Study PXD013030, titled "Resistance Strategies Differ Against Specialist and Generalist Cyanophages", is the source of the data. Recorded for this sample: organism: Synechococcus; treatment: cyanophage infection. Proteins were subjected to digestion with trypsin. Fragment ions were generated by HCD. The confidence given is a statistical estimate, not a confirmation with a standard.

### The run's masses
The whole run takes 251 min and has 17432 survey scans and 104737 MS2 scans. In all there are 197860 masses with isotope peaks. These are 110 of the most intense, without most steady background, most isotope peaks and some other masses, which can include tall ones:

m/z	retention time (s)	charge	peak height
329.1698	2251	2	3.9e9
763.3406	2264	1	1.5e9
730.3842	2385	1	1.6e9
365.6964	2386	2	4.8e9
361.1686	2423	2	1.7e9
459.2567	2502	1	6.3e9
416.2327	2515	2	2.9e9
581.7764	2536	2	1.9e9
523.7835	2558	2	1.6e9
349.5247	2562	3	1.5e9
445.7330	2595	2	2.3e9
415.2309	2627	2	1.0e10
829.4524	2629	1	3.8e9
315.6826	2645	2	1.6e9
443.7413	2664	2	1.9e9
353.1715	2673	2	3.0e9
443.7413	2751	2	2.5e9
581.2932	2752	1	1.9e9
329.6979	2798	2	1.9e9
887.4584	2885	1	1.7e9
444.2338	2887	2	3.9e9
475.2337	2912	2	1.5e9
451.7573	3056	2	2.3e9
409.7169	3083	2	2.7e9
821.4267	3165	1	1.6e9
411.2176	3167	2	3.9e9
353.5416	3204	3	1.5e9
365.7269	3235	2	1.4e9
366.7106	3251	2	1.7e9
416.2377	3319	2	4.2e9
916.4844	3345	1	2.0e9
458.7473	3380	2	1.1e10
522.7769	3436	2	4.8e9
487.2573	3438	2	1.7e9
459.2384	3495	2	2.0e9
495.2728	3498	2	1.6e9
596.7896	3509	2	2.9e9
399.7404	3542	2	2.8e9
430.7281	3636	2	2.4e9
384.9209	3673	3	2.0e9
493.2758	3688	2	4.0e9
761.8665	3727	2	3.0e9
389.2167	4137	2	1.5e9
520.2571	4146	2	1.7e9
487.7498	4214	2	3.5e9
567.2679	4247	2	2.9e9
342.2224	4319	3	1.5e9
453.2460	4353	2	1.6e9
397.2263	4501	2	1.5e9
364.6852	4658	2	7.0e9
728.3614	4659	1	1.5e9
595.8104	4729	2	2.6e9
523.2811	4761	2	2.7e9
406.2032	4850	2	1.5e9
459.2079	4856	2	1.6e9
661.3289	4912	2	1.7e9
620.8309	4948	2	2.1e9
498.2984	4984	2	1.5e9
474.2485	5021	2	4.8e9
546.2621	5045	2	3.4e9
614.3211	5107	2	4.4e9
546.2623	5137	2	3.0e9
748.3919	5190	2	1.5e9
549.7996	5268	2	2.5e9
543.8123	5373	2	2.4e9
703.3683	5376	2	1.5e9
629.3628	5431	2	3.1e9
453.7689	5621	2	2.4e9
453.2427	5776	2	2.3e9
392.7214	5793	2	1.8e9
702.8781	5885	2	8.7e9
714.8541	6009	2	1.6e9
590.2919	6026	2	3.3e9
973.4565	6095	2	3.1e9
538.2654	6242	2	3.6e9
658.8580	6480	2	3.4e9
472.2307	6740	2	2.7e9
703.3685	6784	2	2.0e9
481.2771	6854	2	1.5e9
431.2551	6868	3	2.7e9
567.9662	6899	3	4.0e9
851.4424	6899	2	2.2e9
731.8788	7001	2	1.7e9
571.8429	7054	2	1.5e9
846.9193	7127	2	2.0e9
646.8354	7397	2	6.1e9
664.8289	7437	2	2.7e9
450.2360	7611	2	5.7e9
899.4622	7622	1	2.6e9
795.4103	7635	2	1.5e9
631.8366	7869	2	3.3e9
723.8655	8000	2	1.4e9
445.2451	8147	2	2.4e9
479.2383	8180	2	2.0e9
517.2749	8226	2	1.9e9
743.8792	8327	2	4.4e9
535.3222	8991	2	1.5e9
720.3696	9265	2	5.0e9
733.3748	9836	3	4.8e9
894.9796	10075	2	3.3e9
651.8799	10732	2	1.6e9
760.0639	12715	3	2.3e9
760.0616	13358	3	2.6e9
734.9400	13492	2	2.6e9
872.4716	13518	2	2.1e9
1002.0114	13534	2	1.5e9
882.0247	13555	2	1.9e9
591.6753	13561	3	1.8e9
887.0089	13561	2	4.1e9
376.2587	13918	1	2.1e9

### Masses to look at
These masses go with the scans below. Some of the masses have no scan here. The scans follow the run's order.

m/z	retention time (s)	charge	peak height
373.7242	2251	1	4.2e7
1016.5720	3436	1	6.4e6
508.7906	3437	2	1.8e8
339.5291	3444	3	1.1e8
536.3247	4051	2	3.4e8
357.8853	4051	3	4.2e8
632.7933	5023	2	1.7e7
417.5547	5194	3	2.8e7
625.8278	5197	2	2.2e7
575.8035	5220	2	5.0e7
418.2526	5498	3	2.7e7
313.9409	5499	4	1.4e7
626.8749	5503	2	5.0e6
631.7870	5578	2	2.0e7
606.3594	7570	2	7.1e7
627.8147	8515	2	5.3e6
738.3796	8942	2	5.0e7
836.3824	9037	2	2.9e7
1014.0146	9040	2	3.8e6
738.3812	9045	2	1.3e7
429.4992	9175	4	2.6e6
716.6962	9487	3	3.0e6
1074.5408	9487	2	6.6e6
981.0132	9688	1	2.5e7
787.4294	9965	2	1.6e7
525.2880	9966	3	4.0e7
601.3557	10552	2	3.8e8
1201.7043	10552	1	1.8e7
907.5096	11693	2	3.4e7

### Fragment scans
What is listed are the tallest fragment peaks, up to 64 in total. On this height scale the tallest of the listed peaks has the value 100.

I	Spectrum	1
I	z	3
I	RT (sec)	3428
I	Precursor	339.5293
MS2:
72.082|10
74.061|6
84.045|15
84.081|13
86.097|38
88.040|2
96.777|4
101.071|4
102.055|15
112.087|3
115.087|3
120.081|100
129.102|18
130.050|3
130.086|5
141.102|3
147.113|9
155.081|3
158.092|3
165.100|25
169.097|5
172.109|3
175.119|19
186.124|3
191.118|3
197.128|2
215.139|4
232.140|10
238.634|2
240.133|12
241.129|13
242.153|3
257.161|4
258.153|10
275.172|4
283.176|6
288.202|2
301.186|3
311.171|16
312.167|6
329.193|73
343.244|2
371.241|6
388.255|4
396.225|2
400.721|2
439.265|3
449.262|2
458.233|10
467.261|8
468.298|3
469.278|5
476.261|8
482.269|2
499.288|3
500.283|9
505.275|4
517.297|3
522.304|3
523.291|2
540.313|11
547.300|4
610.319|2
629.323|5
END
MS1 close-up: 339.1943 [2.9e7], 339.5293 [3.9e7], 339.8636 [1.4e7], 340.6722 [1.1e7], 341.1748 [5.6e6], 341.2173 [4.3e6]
Likeliest peptide: TRLEELQK - high, 99%
Fragment ions: y1 = 147.11, y1²⁺ = 74.06, y2 = 275.17, y3 = 388.26, y4 = 517.30, b2 = 258.15, b3 = 371.24, b3²⁺ = 186.12, b4 = 500.28, b5 = 629.32, y1-H2O = 129.10, y1-NH3 = 130.09, y2-H2O = 257.16, y4-H2O = 499.29, y7-H2O²⁺ = 449.26, b2-NH3 = 241.13, b4-H2O = 482.27, a3 = 343.24, imm. E-H2O = 84.05, imm. K-NH3 = 84.08, imm. L/I = 86.10, imm. Q = 101.07, imm. E = 102.06, imm. R-NH3 = 112.09

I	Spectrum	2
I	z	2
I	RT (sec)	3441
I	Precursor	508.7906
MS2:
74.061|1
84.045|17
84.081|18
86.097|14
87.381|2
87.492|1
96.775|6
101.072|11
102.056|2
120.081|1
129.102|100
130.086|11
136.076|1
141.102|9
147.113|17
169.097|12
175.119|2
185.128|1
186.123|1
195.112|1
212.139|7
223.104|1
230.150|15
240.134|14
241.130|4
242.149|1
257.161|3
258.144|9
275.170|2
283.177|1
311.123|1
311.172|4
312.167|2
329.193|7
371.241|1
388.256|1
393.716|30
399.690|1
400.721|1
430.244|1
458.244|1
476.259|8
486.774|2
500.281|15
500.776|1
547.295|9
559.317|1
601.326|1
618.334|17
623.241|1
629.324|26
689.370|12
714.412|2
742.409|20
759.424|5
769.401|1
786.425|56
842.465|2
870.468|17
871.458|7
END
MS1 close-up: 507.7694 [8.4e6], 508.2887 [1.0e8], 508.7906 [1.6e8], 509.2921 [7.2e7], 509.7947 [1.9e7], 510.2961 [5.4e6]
Same neutral mass as scan 1, at another charge and at about the same time. Shared peaks include scan 1's b3, b4, b5, y1, y2 and y3.
Likeliest peptide: TRLEELQK - high, 99%
Fragment ions: y1 = 147.11, y2 = 275.17, y3 = 388.26, y6 = 759.42, b3 = 371.24, b4 = 500.28, b5 = 629.32, b6 = 742.41, b7 = 870.47, y1-H2O = 129.10, y1-NH3 = 130.09, y2-H2O = 257.16, y2-NH3 = 258.14, b2-NH3 = 241.13, a1 = 74.06, a5 = 601.33, a6 = 714.41, a7 = 842.47, imm. E-H2O = 84.05, imm. K-NH3 = 84.08, imm. L/I = 86.10, imm. Q = 101.07, imm. E = 102.06, b7 M+1 = 871.46

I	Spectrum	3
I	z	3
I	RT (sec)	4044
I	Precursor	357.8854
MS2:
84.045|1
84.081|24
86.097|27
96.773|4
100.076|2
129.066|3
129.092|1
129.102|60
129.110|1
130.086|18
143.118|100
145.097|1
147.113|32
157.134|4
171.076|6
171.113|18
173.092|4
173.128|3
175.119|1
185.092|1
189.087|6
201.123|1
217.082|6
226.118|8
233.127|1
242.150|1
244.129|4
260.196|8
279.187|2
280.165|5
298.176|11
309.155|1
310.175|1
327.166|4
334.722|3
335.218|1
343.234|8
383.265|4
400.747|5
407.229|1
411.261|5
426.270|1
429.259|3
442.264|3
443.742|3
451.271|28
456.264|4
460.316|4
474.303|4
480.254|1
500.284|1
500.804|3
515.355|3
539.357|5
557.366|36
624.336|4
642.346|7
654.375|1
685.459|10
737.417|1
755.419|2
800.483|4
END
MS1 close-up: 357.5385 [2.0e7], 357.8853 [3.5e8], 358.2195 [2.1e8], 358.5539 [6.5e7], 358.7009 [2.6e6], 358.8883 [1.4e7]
Likeliest peptide: AVTDKPSLIK - medium, 65%; alternatively AVTDKPSIIK - very low, 35%
Leucine and isoleucine cannot be told apart here.
Fragment ions under the best match: y1 = 147.11, y2 = 260.20, y4 = 460.32, y5 = 557.37, y5²⁺ = 279.19, y6 = 685.46, y6²⁺ = 343.23, y7 = 800.48, y7²⁺ = 400.75, y8²⁺ = 451.27, y9²⁺ = 500.80, b2 = 171.11, y1-H2O = 129.10, y1-NH3 = 130.09, y5-H2O = 539.36, y6-NH3²⁺ = 334.72, y8-H2O²⁺ = 442.26, a2 = 143.12, internal VT-CO = 173.13, internal PS = 185.09, internal TD-CO = 189.09, internal VT = 201.12, internal TD = 217.08, internal DK = 244.13, internal PSL-H2O = 280.17, internal PSL = 298.18, internal PSLI = 411.26, internal KPSL = 426.27, imm. K-NH3 = 84.08, imm. L/I = 86.10, y6-NH3²⁺ M+1 = 335.22

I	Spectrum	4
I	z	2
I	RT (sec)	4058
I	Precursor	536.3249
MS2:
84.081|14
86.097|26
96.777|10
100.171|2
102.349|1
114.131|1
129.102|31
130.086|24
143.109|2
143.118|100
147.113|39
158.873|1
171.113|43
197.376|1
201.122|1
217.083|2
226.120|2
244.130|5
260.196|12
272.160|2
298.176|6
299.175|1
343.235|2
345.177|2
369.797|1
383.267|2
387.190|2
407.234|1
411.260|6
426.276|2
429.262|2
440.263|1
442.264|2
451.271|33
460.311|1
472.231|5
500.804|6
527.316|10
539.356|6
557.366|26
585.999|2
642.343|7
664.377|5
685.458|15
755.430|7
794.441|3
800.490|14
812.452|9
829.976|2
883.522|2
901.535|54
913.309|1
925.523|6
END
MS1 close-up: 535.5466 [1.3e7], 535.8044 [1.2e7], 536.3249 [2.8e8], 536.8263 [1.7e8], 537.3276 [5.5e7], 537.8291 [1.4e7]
Likeliest peptide: AVTDKPSLIK - medium, 65%; alternatively AVTDKPSIIK - very low, 35%
Leucine and isoleucine cannot be told apart here.
Fragment ions under the best match: y1 = 147.11, y2 = 260.20, y4 = 460.31, y5 = 557.37, y6 = 685.46, y6²⁺ = 343.24, y7 = 800.49, y8 = 901.54, y8²⁺ = 451.27, y9²⁺ = 500.80, b2 = 171.11, b3 = 272.16, b4 = 387.19, b8 = 812.45, b9 = 925.52, y1-H2O = 129.10, y1-NH3 = 130.09, y5-H2O = 539.36, y8-H2O = 883.52, y8-H2O²⁺ = 442.26, b8-H2O = 794.44, a2 = 143.12, precursor-H2O²⁺ = 527.32, internal VT = 201.12, internal TD = 217.08, internal DK = 244.13, internal PSL = 298.18, internal TDK = 345.18, internal PSLI = 411.26, internal KPSL = 426.28, imm. K-NH3 = 84.08, imm. L/I = 86.10, internal PSL M+1 = 299.18

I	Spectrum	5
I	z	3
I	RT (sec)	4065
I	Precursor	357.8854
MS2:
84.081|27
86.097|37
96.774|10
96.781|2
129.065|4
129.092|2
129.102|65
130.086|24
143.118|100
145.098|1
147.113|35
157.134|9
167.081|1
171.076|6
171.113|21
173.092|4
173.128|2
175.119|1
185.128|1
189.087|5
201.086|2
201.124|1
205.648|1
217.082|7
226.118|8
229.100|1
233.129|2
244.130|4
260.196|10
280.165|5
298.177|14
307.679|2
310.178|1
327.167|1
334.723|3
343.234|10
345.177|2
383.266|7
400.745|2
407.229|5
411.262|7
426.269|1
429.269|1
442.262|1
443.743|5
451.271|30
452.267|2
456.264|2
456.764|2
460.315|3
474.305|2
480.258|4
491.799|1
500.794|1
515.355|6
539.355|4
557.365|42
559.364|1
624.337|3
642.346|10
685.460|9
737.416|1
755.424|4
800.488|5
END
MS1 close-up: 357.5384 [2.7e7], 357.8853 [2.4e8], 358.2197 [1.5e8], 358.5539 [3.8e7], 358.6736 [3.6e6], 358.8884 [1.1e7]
Likeliest peptide: AVTDKPSLIK - medium, 65%; alternatively AVTDKPSIIK - very low, 35%
Leucine and isoleucine cannot be told apart here.
Fragment ions under the best match: y1 = 147.11, y2 = 260.20, y4 = 460.32, y5 = 557.37, y6 = 685.46, y6²⁺ = 343.23, y7 = 800.49, y7²⁺ = 400.75, y8²⁺ = 451.27, b2 = 171.11, y1-H2O = 129.10, y1-NH3 = 130.09, y5-H2O = 539.36, y6-NH3²⁺ = 334.72, y8-H2O²⁺ = 442.26, y9-H2O²⁺ = 491.80, a2 = 143.12, internal VT-CO = 173.13, internal TD-CO = 189.09, internal VT = 201.12, internal TD = 217.08, internal DK = 244.13, internal PSL-H2O = 280.17, internal PSL = 298.18, internal TDK-H2O = 327.17, internal TDK = 345.18, internal PSLI = 411.26, internal KPSL = 426.27, imm. K-NH3 = 84.08, imm. L/I = 86.10

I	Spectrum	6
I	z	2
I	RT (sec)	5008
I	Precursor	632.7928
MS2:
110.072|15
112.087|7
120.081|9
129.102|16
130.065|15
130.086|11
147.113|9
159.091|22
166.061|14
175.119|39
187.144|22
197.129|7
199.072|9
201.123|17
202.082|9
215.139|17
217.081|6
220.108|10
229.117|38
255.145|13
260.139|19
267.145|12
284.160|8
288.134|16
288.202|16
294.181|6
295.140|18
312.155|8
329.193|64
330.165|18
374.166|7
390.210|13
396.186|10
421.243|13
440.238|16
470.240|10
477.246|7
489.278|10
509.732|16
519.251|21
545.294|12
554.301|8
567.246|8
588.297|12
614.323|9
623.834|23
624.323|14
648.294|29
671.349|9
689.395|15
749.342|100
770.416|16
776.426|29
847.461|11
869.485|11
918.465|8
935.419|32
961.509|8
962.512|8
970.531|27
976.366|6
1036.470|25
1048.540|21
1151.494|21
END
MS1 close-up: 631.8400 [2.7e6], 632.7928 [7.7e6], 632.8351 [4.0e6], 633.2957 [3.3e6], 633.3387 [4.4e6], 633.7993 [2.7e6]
Likeliest peptide: IDTWTETNER - high, 99%
Fragment ions: y1 = 175.12, y4 = 519.25, y5 = 648.29, y6 = 749.34, y7 = 935.42, y8 = 1036.47, y9 = 1151.49, b2 = 229.12, b3 = 330.17, y8-H2O²⁺ = 509.73, y9-H2O²⁺ = 567.25, b3-H2O = 312.16, a2 = 201.12, imm. R-NH3 = 112.09, imm. W = 159.09

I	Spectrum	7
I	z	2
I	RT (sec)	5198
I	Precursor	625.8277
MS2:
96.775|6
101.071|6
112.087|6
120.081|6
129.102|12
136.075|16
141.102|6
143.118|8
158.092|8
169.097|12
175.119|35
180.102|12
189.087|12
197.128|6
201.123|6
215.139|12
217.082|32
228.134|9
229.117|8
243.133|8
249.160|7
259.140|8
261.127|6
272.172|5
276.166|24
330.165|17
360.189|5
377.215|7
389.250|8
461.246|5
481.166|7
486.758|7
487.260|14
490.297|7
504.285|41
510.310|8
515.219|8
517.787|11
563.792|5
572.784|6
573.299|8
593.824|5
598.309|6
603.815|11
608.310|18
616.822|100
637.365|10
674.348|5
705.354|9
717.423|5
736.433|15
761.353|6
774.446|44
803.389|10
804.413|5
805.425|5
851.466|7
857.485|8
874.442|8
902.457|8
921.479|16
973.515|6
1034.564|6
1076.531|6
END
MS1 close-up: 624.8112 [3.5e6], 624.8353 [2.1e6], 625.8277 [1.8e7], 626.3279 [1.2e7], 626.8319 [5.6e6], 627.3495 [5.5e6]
Likeliest peptide: SELM(ox)GTQVITR - fairly high, 90%; alternatively SEIM(ox)GTQVITR - very low, 5%
Leucine and isoleucine cannot be told apart here.
Fragment ions under the best match: y1 = 175.12, y2 = 276.17, y3 = 389.25, y6 = 717.42, y7 = 774.45, y8 = 921.48, y8²⁺ = 461.25, y9 = 1034.56, y9²⁺ = 517.79, b2 = 217.08, b3 = 330.17, b10 = 1076.53, y1-NH3 = 158.09, y2-NH3 = 259.14, y8-CH4SO = 857.49, y10-H2O²⁺ = 573.30, a2 = 189.09, precursor-CH4SO²⁺ = 593.82, precursor-H2O²⁺ = 616.82, internal IT-H2O = 197.13, internal IT = 215.14, internal QV = 228.13, internal EL = 243.13, internal LM(ox) = 261.13, imm. Q = 101.07, imm. R-NH3 = 112.09

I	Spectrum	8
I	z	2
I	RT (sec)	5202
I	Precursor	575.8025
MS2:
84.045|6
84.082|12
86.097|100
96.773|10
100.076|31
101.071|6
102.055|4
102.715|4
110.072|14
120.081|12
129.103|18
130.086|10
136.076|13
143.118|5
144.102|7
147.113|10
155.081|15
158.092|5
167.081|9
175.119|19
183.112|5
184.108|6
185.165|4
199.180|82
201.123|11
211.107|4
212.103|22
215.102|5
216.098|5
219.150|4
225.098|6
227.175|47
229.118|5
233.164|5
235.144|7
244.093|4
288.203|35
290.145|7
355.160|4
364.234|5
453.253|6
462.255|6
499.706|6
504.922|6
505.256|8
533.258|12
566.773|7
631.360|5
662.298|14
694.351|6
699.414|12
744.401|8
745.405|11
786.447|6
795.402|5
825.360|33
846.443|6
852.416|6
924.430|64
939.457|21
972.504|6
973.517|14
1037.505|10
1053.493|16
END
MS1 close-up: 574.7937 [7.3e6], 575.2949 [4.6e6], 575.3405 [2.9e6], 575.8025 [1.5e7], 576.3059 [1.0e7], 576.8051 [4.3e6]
Likeliest peptide: IIVYEGAEEK - high, 99%
Fragment ions: y1 = 147.11, y5 = 533.26, y6 = 662.30, y7 = 825.36, y8 = 924.43, y9 = 1037.51, b2 = 227.18, y1-H2O = 129.10, y1-NH3 = 130.09, a2 = 199.18, imm. E-H2O = 84.05, imm. K-NH3 = 84.08, imm. L/I = 86.10, imm. E = 102.06, imm. Y = 136.08

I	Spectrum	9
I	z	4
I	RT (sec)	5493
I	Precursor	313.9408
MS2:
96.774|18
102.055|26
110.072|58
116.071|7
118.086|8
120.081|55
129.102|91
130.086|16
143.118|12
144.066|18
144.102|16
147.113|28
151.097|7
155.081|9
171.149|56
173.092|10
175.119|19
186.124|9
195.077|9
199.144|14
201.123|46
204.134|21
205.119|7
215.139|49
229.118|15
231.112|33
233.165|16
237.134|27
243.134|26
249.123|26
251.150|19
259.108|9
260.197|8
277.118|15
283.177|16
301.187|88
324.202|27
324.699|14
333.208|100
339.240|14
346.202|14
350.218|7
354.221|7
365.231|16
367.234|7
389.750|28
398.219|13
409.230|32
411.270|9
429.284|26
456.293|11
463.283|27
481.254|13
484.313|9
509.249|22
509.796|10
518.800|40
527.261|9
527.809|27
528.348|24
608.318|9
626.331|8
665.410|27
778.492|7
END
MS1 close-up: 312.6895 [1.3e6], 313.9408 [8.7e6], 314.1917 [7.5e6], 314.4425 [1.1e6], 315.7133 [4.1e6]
Likeliest peptide: VVEFLHVKPGK - high, 99%
Fragment ions: y1 = 147.11, y2 = 204.13, y3 = 301.19, y3²⁺ = 151.10, y4 = 429.28, y5 = 528.35, y6 = 665.41, y6²⁺ = 333.21, y7 = 778.49, y7²⁺ = 389.75, y8²⁺ = 463.28, y9²⁺ = 527.81, b2 = 199.14, y1-H2O = 129.10, y1-NH3 = 130.09, y2-H2O = 186.12, y3-H2O = 283.18, y4-H2O = 411.27, y9-H2O²⁺ = 518.80, a2 = 171.15, internal PG = 155.08, internal VE-CO = 201.12, internal VE = 229.12, internal HV = 237.13, internal EF-CO = 249.12, internal LH = 251.15, internal EF-H2O = 259.11, internal EF = 277.12, internal LHV = 350.22, internal HVK = 365.23, internal FLH = 398.22, internal EFLH = 527.26, imm. E = 102.06, imm. H = 110.07, imm. F = 120.08

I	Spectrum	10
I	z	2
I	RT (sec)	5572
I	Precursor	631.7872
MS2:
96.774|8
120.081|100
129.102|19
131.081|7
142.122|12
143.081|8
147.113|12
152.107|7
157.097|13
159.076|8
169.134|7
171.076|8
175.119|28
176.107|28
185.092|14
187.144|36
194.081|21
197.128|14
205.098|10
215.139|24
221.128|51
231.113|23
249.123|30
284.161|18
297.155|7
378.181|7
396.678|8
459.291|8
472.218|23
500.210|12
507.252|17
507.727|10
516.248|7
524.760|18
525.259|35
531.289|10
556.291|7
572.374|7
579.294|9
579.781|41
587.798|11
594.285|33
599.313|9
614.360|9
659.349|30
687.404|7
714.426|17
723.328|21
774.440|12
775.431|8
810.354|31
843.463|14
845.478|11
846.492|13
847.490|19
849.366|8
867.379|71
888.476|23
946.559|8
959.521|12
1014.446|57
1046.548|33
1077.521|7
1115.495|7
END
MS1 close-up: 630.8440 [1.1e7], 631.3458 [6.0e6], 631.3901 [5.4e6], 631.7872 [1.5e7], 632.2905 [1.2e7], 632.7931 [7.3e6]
Likeliest peptide: FTFGSESSTSGR - high, 99%
Fragment ions: y1 = 175.12, y5 = 507.25, y6 = 594.29, y7 = 723.33, y8 = 810.35, y9 = 867.38, y10 = 1014.45, y10²⁺ = 507.73, y11 = 1115.50, b2 = 249.12, y8-H2O²⁺ = 396.68, y9-H2O = 849.37, b2-H2O = 231.11, b3-H2O = 378.18, a2 = 221.13, internal FG = 205.10, imm. F = 120.08

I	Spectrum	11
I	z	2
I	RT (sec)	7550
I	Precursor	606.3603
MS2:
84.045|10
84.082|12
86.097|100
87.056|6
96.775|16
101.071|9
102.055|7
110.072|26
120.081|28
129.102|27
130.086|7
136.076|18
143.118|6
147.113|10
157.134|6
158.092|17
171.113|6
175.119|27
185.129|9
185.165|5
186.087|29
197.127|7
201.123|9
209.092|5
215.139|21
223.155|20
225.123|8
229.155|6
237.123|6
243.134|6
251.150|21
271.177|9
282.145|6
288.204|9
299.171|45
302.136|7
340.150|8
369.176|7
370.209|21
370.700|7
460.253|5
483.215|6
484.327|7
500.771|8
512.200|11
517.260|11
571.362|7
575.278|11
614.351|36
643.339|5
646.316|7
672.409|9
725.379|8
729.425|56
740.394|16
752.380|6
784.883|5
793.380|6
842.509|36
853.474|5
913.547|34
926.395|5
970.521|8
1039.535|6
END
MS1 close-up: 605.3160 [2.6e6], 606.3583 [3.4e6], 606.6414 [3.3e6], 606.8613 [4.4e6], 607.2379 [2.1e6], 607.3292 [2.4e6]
Likeliest peptide: NALALGTSPLVR - low, 50%; alternatively NAIALGTSPIVR - low, 50%
Leucine and isoleucine cannot be told apart here.
Fragment ions under the best match: y1 = 175.12, y4 = 484.33, y5 = 571.36, y6 = 672.41, y7 = 729.43, y8 = 842.51, y9 = 913.55, b2 = 186.09, b3 = 299.17, b4 = 370.21, b3-NH3 = 282.15, a1 = 87.06, a2 = 158.09, a3 = 271.18, internal LG-CO = 143.12, internal AL-CO = 157.13, internal LG = 171.11, internal AL = 185.13, imm. L/I = 86.10

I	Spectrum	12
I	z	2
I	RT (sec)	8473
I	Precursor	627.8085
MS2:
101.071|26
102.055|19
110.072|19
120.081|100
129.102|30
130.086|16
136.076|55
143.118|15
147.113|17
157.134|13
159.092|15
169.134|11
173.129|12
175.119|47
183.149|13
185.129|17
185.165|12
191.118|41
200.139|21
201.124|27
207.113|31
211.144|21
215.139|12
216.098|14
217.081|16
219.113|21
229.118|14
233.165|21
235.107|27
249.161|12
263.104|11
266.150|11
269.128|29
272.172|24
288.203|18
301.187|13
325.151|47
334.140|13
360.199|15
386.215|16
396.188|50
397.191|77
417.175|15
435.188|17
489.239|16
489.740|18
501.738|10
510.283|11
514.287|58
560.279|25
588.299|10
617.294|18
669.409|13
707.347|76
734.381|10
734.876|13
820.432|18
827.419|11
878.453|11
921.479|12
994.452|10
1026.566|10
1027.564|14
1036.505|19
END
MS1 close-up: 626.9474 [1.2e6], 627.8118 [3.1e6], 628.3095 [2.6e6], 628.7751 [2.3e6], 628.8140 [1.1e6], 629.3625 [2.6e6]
Likeliest peptide: AFDTIFAEGQR - high, 99%
Fragment ions: y1 = 175.12, y3 = 360.20, y4 = 489.24, y5 = 560.28, y6 = 707.35, y7 = 820.43, y8 = 921.48, y9 = 1036.51, b2 = 219.11, b3 = 334.14, b4 = 435.19, b4-H2O = 417.18, a2 = 191.12, imm. Q = 101.07, imm. E = 102.06, imm. F = 120.08

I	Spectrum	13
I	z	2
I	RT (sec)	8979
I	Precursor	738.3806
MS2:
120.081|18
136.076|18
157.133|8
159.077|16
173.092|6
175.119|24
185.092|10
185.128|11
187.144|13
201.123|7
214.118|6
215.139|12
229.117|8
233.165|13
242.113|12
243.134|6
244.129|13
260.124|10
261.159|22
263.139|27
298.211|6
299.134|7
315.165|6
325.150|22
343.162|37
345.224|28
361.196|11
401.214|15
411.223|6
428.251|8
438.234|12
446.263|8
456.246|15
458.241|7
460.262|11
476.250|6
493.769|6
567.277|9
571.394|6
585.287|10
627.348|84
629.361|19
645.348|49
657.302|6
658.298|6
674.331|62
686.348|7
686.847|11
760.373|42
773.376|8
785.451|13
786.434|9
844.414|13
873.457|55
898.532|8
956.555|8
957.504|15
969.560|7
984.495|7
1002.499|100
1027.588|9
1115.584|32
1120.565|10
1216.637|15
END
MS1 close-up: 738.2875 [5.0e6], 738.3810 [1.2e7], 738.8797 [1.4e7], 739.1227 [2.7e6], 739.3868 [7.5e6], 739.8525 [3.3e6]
Likeliest peptide: TGTTIEIDGQVWR - medium, 65%; alternatively TGTTIELDGQVWR - very low, 35%
Leucine and isoleucine cannot be told apart here.
Fragment ions under the best match: y1 = 175.12, y2 = 361.20, y3 = 460.26, y5 = 645.35, y6 = 760.37, y7 = 873.46, y8 = 1002.50, y10 = 1216.64, b2 = 159.08, b3 = 260.12, y8-H2O = 984.50, b3-H2O = 242.11, b4-H2O = 343.16, b5-H2O = 456.25, b6-H2O = 585.29, internal TI-CO = 187.14, internal ID-CO = 201.12, internal TI = 215.14, internal ID = 229.12, internal IE = 243.13

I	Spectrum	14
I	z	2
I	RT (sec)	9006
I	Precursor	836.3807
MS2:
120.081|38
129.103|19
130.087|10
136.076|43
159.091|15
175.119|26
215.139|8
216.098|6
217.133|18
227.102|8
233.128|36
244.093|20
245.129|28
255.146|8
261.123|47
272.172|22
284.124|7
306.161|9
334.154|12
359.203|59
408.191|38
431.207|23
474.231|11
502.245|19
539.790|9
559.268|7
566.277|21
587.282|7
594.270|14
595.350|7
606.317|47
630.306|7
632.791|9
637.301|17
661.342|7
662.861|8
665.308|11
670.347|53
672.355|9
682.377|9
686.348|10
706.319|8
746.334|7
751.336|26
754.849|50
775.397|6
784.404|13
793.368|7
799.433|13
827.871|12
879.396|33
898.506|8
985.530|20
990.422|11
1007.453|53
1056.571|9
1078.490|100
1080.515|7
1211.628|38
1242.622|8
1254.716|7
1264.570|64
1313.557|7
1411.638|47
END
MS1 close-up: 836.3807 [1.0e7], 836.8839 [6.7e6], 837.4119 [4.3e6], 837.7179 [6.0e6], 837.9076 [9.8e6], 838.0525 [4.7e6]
Likeliest peptide: YPFWAQQNYDSPR - high, 99%
Fragment ions: y1 = 175.12, y2 = 272.17, y3 = 359.20, y4 = 474.23, y6 = 751.34, y7 = 879.40, y8 = 1007.45, y9 = 1078.49, y10 = 1264.57, y10²⁺ = 632.79, y11 = 1411.64, y11²⁺ = 706.32, y12²⁺ = 754.85, b2 = 261.12, b3 = 408.19, b4 = 594.27, b5 = 665.31, b6 = 793.37, b10 = 1313.56, y2-NH3 = 255.15, y8-NH3 = 990.42, y12-NH3²⁺ = 746.33, a2 = 233.13, a4 = 566.28, precursor-NH3²⁺ = 827.87, internal PF-CO = 217.13, internal PF = 245.13, internal FW-CO = 306.16, internal FW = 334.15, internal PFW = 431.21, internal PFWA = 502.25, internal PFWAQ = 630.31, imm. F = 120.08, imm. Y = 136.08, imm. W = 159.09

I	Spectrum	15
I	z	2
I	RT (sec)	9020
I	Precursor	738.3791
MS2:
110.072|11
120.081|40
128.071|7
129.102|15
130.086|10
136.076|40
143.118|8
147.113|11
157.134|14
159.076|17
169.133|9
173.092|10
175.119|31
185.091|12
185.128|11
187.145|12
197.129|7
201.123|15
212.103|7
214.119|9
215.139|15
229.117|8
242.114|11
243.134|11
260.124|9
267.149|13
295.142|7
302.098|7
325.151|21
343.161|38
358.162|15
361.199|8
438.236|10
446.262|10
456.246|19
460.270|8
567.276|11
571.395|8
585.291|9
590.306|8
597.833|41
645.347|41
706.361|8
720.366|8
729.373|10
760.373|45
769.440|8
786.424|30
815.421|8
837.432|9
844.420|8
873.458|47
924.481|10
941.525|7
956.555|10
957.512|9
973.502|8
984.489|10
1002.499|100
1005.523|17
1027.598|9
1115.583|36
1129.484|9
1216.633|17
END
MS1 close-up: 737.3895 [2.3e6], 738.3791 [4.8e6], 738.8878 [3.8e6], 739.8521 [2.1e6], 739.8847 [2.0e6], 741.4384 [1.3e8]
Likeliest peptide: TGTTIEIDGQVWR - medium, 65%; alternatively TGTTIELDGQVWR - very low, 35%
Leucine and isoleucine cannot be told apart here.
Fragment ions under the best match: y1 = 175.12, y2 = 361.20, y3 = 460.27, y5 = 645.35, y6 = 760.37, y7 = 873.46, y8 = 1002.50, y10 = 1216.63, b2 = 159.08, b3 = 260.12, y8-H2O = 984.49, b3-H2O = 242.11, b4-H2O = 343.16, b5-H2O = 456.25, b6-H2O = 585.29, precursor-H2O²⁺ = 729.37, internal TI-CO = 187.15, internal TI-H2O = 197.13, internal ID-CO = 201.12, internal TI = 215.14, internal ID = 229.12, internal IE = 243.13, internal EID = 358.16

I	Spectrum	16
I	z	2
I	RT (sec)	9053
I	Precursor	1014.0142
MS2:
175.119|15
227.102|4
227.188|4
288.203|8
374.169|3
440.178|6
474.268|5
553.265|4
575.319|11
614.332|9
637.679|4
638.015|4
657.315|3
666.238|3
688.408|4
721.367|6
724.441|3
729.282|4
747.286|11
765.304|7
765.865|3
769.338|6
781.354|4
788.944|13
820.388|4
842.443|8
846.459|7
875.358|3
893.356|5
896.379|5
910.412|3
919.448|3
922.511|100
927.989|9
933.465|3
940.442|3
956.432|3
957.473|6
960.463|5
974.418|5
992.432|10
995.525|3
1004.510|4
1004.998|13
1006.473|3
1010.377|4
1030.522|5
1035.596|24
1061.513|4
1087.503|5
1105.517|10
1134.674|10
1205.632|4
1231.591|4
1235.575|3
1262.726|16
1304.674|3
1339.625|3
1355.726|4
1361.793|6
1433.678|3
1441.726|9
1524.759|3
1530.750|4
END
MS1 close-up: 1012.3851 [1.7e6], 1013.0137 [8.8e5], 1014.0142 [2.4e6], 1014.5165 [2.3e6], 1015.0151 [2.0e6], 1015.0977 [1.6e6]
Likeliest peptide: GDYN(deam)GGTVQVIPHITGEIR - high, 98%
Fragment ions: y1 = 175.12, y2 = 288.20, y4 = 474.27, y5 = 575.32, y8 = 922.51, y9 = 1035.60, y10 = 1134.67, y11 = 1262.73, y12 = 1361.79, y15²⁺ = 788.94, y16²⁺ = 846.46, y17²⁺ = 927.99, b7 = 666.24, b8 = 765.30, b9 = 893.36, b10 = 992.43, b11 = 1105.52, b13 = 1339.63, b9-H2O = 875.36, b10-H2O = 974.42, b11-H2O = 1087.50

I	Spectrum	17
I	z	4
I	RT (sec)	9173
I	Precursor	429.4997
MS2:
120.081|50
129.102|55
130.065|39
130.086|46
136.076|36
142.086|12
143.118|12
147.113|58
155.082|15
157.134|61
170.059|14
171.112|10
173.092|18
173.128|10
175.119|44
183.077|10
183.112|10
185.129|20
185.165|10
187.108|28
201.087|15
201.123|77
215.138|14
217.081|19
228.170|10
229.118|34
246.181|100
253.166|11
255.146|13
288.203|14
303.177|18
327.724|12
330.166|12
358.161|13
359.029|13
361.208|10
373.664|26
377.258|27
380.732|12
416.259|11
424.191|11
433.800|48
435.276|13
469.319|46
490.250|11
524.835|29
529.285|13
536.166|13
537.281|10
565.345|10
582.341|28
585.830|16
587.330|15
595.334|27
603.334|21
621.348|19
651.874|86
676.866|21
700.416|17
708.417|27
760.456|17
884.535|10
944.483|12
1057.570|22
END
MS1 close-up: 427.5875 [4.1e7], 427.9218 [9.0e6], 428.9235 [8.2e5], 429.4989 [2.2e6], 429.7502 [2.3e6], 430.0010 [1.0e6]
Likeliest peptide: VEAIIRPFK(cm)LDEVK - medium, 70%
Fragment ions: y1 = 147.11, y2 = 246.18, y4 = 490.25, y5 = 603.33, y9²⁺ = 595.33, y10²⁺ = 651.87, y11²⁺ = 708.42, b2 = 229.12, y1-H2O = 129.10, y1-NH3 = 130.09, y2-H2O = 228.17, a2 = 201.12, internal LDE = 358.16, internal RPFK(cm) = 587.33, imm. F = 120.08

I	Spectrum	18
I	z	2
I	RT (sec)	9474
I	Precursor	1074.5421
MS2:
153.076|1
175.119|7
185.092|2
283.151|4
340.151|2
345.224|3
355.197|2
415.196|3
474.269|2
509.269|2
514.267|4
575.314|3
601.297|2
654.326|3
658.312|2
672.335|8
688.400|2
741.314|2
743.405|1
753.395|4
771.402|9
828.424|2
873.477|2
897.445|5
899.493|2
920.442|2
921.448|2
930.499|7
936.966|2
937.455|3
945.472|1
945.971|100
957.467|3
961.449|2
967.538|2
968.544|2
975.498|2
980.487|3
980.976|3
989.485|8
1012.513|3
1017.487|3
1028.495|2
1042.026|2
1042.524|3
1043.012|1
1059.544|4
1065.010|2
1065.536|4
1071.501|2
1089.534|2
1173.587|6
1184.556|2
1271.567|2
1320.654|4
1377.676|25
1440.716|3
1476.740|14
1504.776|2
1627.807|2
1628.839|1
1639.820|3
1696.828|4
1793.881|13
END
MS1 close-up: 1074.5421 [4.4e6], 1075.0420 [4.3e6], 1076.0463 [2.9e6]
Likeliest peptide: IGSPPGYVGFNEGGQLTEAVR - high, 99%
Fragment ions: y1 = 175.12, y3 = 345.22, y4 = 474.27, y5 = 575.31, y6 = 688.40, y8 = 873.48, y9 = 930.50, y10 = 1059.54, y11 = 1173.59, y12 = 1320.65, y13 = 1377.68, y14 = 1476.74, y15 = 1639.82, y16 = 1696.83, y17 = 1793.88, y17²⁺ = 897.45, y18²⁺ = 945.97, y19²⁺ = 989.49, b4 = 355.20, b6 = 509.27, b7 = 672.34, b8 = 771.40, b9 = 828.42, b10 = 975.50, b11 = 1089.53, y10-NH3 = 1042.52, y18-H2O²⁺ = 936.97, y18-NH3²⁺ = 937.46, y19-H2O²⁺ = 980.49, y19-NH3²⁺ = 980.98, b7-H2O = 654.33, b8-H2O = 753.40, a8 = 743.41, precursor-H2O²⁺ = 1065.54, internal SP = 185.09, internal PPGY = 415.20, internal PPGYV = 514.27

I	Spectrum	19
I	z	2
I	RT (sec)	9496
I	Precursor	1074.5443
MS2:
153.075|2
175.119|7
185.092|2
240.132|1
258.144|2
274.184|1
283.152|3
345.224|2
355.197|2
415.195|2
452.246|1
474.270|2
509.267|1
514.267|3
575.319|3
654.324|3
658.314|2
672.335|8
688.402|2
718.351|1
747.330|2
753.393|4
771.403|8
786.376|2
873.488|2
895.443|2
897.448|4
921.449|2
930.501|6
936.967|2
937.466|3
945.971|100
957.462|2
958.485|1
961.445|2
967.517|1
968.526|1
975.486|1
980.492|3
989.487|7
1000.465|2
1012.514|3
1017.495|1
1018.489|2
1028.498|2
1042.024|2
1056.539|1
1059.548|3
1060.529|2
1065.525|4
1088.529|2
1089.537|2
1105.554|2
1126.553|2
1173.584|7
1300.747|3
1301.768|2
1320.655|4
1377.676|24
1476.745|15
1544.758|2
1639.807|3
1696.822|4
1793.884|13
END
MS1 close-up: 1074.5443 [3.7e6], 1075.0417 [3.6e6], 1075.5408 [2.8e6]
Same precursor as scan 18 and at about the same time. Recurring here: that scan's y13, y14, y15, y16, y17, y17²⁺, y18²⁺ and y19²⁺.
Likeliest peptide: IGSPPGYVGFNEGGQLTEAVR - high, 99%
Fragment ions: y1 = 175.12, y2 = 274.18, y3 = 345.22, y4 = 474.27, y5 = 575.32, y6 = 688.40, y8 = 873.49, y9 = 930.50, y10 = 1059.55, y11 = 1173.58, y12 = 1320.66, y13 = 1377.68, y14 = 1476.75, y15 = 1639.81, y16 = 1696.82, y17 = 1793.88, y17²⁺ = 897.45, y18²⁺ = 945.97, y19²⁺ = 989.49, b3 = 258.14, b4 = 355.20, b5 = 452.25, b6 = 509.27, b7 = 672.34, b8 = 771.40, b10 = 975.49, b11 = 1089.54, y18-H2O²⁺ = 936.97, y18-NH3²⁺ = 937.47, y19-H2O²⁺ = 980.49, b3-H2O = 240.13, b7-H2O = 654.32, b8-H2O = 753.39, precursor-H2O²⁺ = 1065.53, internal SP = 185.09, internal PPGY = 415.20, internal PPGYV = 514.27

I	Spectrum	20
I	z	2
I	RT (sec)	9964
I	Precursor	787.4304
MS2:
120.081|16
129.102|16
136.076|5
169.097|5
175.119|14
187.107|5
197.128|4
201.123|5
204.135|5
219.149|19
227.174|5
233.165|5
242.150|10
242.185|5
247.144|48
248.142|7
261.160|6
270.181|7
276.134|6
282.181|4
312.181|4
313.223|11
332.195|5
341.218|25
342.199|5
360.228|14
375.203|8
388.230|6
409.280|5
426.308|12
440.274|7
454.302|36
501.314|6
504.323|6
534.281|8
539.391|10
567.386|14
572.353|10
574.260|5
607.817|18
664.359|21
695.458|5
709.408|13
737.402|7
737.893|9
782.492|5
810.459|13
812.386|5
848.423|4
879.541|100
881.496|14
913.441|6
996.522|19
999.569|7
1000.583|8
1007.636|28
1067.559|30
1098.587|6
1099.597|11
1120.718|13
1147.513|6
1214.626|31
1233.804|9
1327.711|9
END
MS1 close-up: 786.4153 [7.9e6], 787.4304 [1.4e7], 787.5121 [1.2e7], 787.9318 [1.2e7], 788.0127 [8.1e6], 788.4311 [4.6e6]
Likeliest peptide: VFIFADATHAIAAAR - high, 99%
Fragment ions: y1 = 175.12, y4 = 388.23, y5 = 501.31, y6 = 572.35, y7 = 709.41, y8 = 810.46, y9 = 881.50, y10 = 996.52, y11 = 1067.56, y11²⁺ = 534.28, y12 = 1214.63, y12²⁺ = 607.82, y13 = 1327.71, y13²⁺ = 664.36, y14²⁺ = 737.89, b2 = 247.14, b3 = 360.23, a2 = 219.15, internal FI-CO = 233.17, internal FI = 261.16, internal IFA = 332.20, imm. F = 120.08

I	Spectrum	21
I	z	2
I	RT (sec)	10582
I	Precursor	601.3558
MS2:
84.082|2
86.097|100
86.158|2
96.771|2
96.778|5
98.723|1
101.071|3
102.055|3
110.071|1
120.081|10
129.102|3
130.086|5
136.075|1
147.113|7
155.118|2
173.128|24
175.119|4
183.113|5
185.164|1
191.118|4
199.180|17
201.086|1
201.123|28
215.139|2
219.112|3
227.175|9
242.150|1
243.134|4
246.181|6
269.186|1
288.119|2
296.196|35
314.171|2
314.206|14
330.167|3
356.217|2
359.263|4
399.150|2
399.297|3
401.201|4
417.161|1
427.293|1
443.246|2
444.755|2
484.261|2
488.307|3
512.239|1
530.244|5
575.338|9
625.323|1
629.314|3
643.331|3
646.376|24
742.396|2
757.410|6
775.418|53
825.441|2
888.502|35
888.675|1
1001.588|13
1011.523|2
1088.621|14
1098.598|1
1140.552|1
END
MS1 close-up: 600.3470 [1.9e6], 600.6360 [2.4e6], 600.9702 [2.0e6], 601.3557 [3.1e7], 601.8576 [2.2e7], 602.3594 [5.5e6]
Likeliest peptide: LSLLEASELVK - high, 99%
Fragment ions: y1 = 147.11, y2 = 246.18, y3 = 359.26, y4 = 488.31, y5 = 575.34, y6 = 646.38, y7 = 775.42, y8 = 888.50, y8²⁺ = 444.76, y9 = 1001.59, y10 = 1088.62, b2 = 201.12, b3 = 314.21, b4 = 427.29, y1-H2O = 129.10, y1-NH3 = 130.09, y7-H2O = 757.41, b2-H2O = 183.11, b3-H2O = 296.20, b8-H2O = 825.44, a2 = 173.13, a4 = 399.30, internal LL-CO = 199.18, internal EA = 201.09, internal LE-CO = 215.14, internal LL = 227.18, internal LE = 243.13, internal EAS = 288.12, internal LEA = 314.17, internal SEL = 330.17, internal LLE = 356.22, internal LEAS = 401.20, internal EASE = 417.16, internal SLLE = 443.25, imm. K-NH3 = 84.08, imm. L/I = 86.10, imm. E = 102.06

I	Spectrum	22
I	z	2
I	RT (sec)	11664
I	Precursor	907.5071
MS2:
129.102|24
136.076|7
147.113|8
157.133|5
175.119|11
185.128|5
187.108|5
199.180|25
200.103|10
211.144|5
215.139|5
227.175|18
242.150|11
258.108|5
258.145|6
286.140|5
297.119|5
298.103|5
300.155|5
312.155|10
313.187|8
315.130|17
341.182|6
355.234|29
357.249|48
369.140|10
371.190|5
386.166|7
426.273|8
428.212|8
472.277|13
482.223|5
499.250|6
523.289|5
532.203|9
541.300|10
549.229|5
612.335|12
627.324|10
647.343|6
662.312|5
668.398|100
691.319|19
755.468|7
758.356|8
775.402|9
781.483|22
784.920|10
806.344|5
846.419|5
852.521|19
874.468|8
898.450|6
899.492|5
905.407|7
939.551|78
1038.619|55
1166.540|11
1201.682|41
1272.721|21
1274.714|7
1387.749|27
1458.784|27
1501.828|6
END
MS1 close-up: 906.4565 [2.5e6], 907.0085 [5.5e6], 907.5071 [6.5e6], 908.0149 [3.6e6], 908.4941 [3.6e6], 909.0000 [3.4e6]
Likeliest peptide: LIEADAYVSALPVDPLK - fairly high, 90%
Fragment ions: y1 = 147.11, y3 = 357.25, y4 = 472.28, y6 = 668.40, y7 = 781.48, y8 = 852.52, y9 = 939.55, y10 = 1038.62, y11 = 1201.68, y12 = 1272.72, y13 = 1387.75, y14 = 1458.78, b2 = 227.18, y1-H2O = 129.10, a2 = 199.18, internal AL-CO = 157.13, internal AL = 185.13, internal VS = 187.11, internal LP = 211.14, internal ADA = 258.11, internal VSA = 258.15, internal PVD = 312.16, imm. Y = 136.08

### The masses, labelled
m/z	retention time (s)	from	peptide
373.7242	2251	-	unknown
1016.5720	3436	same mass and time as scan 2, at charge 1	TRLEELQK
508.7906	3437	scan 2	TRLEELQK
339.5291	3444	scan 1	TRLEELQK
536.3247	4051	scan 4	AVTDKPSLIK (I or L uncertain)
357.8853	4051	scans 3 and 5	AVTDKPSLIK (I or L uncertain)
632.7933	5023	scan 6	IDTWTETNER
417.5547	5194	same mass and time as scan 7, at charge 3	SELM(ox)GTQVITR
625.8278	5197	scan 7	SELM(ox)GTQVITR
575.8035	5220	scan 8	IIVYEGAEEK
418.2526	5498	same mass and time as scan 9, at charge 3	VVEFLHVKPGK
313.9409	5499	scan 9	VVEFLHVKPGK
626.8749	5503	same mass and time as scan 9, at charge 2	VVEFLHVKPGK
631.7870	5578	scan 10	FTFGSESSTSGR
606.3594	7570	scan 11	NALALGTSPLVR (I or L uncertain)
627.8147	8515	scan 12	AFDTIFAEGQR
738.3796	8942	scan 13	TGTTIEIDGQVWR (I or L uncertain)
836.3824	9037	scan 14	YPFWAQQNYDSPR
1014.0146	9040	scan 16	GDYN(deam)GGTVQVIPHITGEIR
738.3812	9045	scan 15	TGTTIEIDGQVWR (I or L uncertain)
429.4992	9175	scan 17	VEAIIRPFK(cm)LDEVK (uncertain)
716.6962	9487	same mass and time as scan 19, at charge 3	IGSPPGYVGFNEGGQLTEAVR
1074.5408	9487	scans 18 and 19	IGSPPGYVGFNEGGQLTEAVR
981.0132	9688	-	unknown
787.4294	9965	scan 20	VFIFADATHAIAAAR
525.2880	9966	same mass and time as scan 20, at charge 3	VFIFADATHAIAAAR
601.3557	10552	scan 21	LSLLEASELVK
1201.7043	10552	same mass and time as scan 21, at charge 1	LSLLEASELVK
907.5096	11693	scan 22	LIEADAYVSALPVDPLK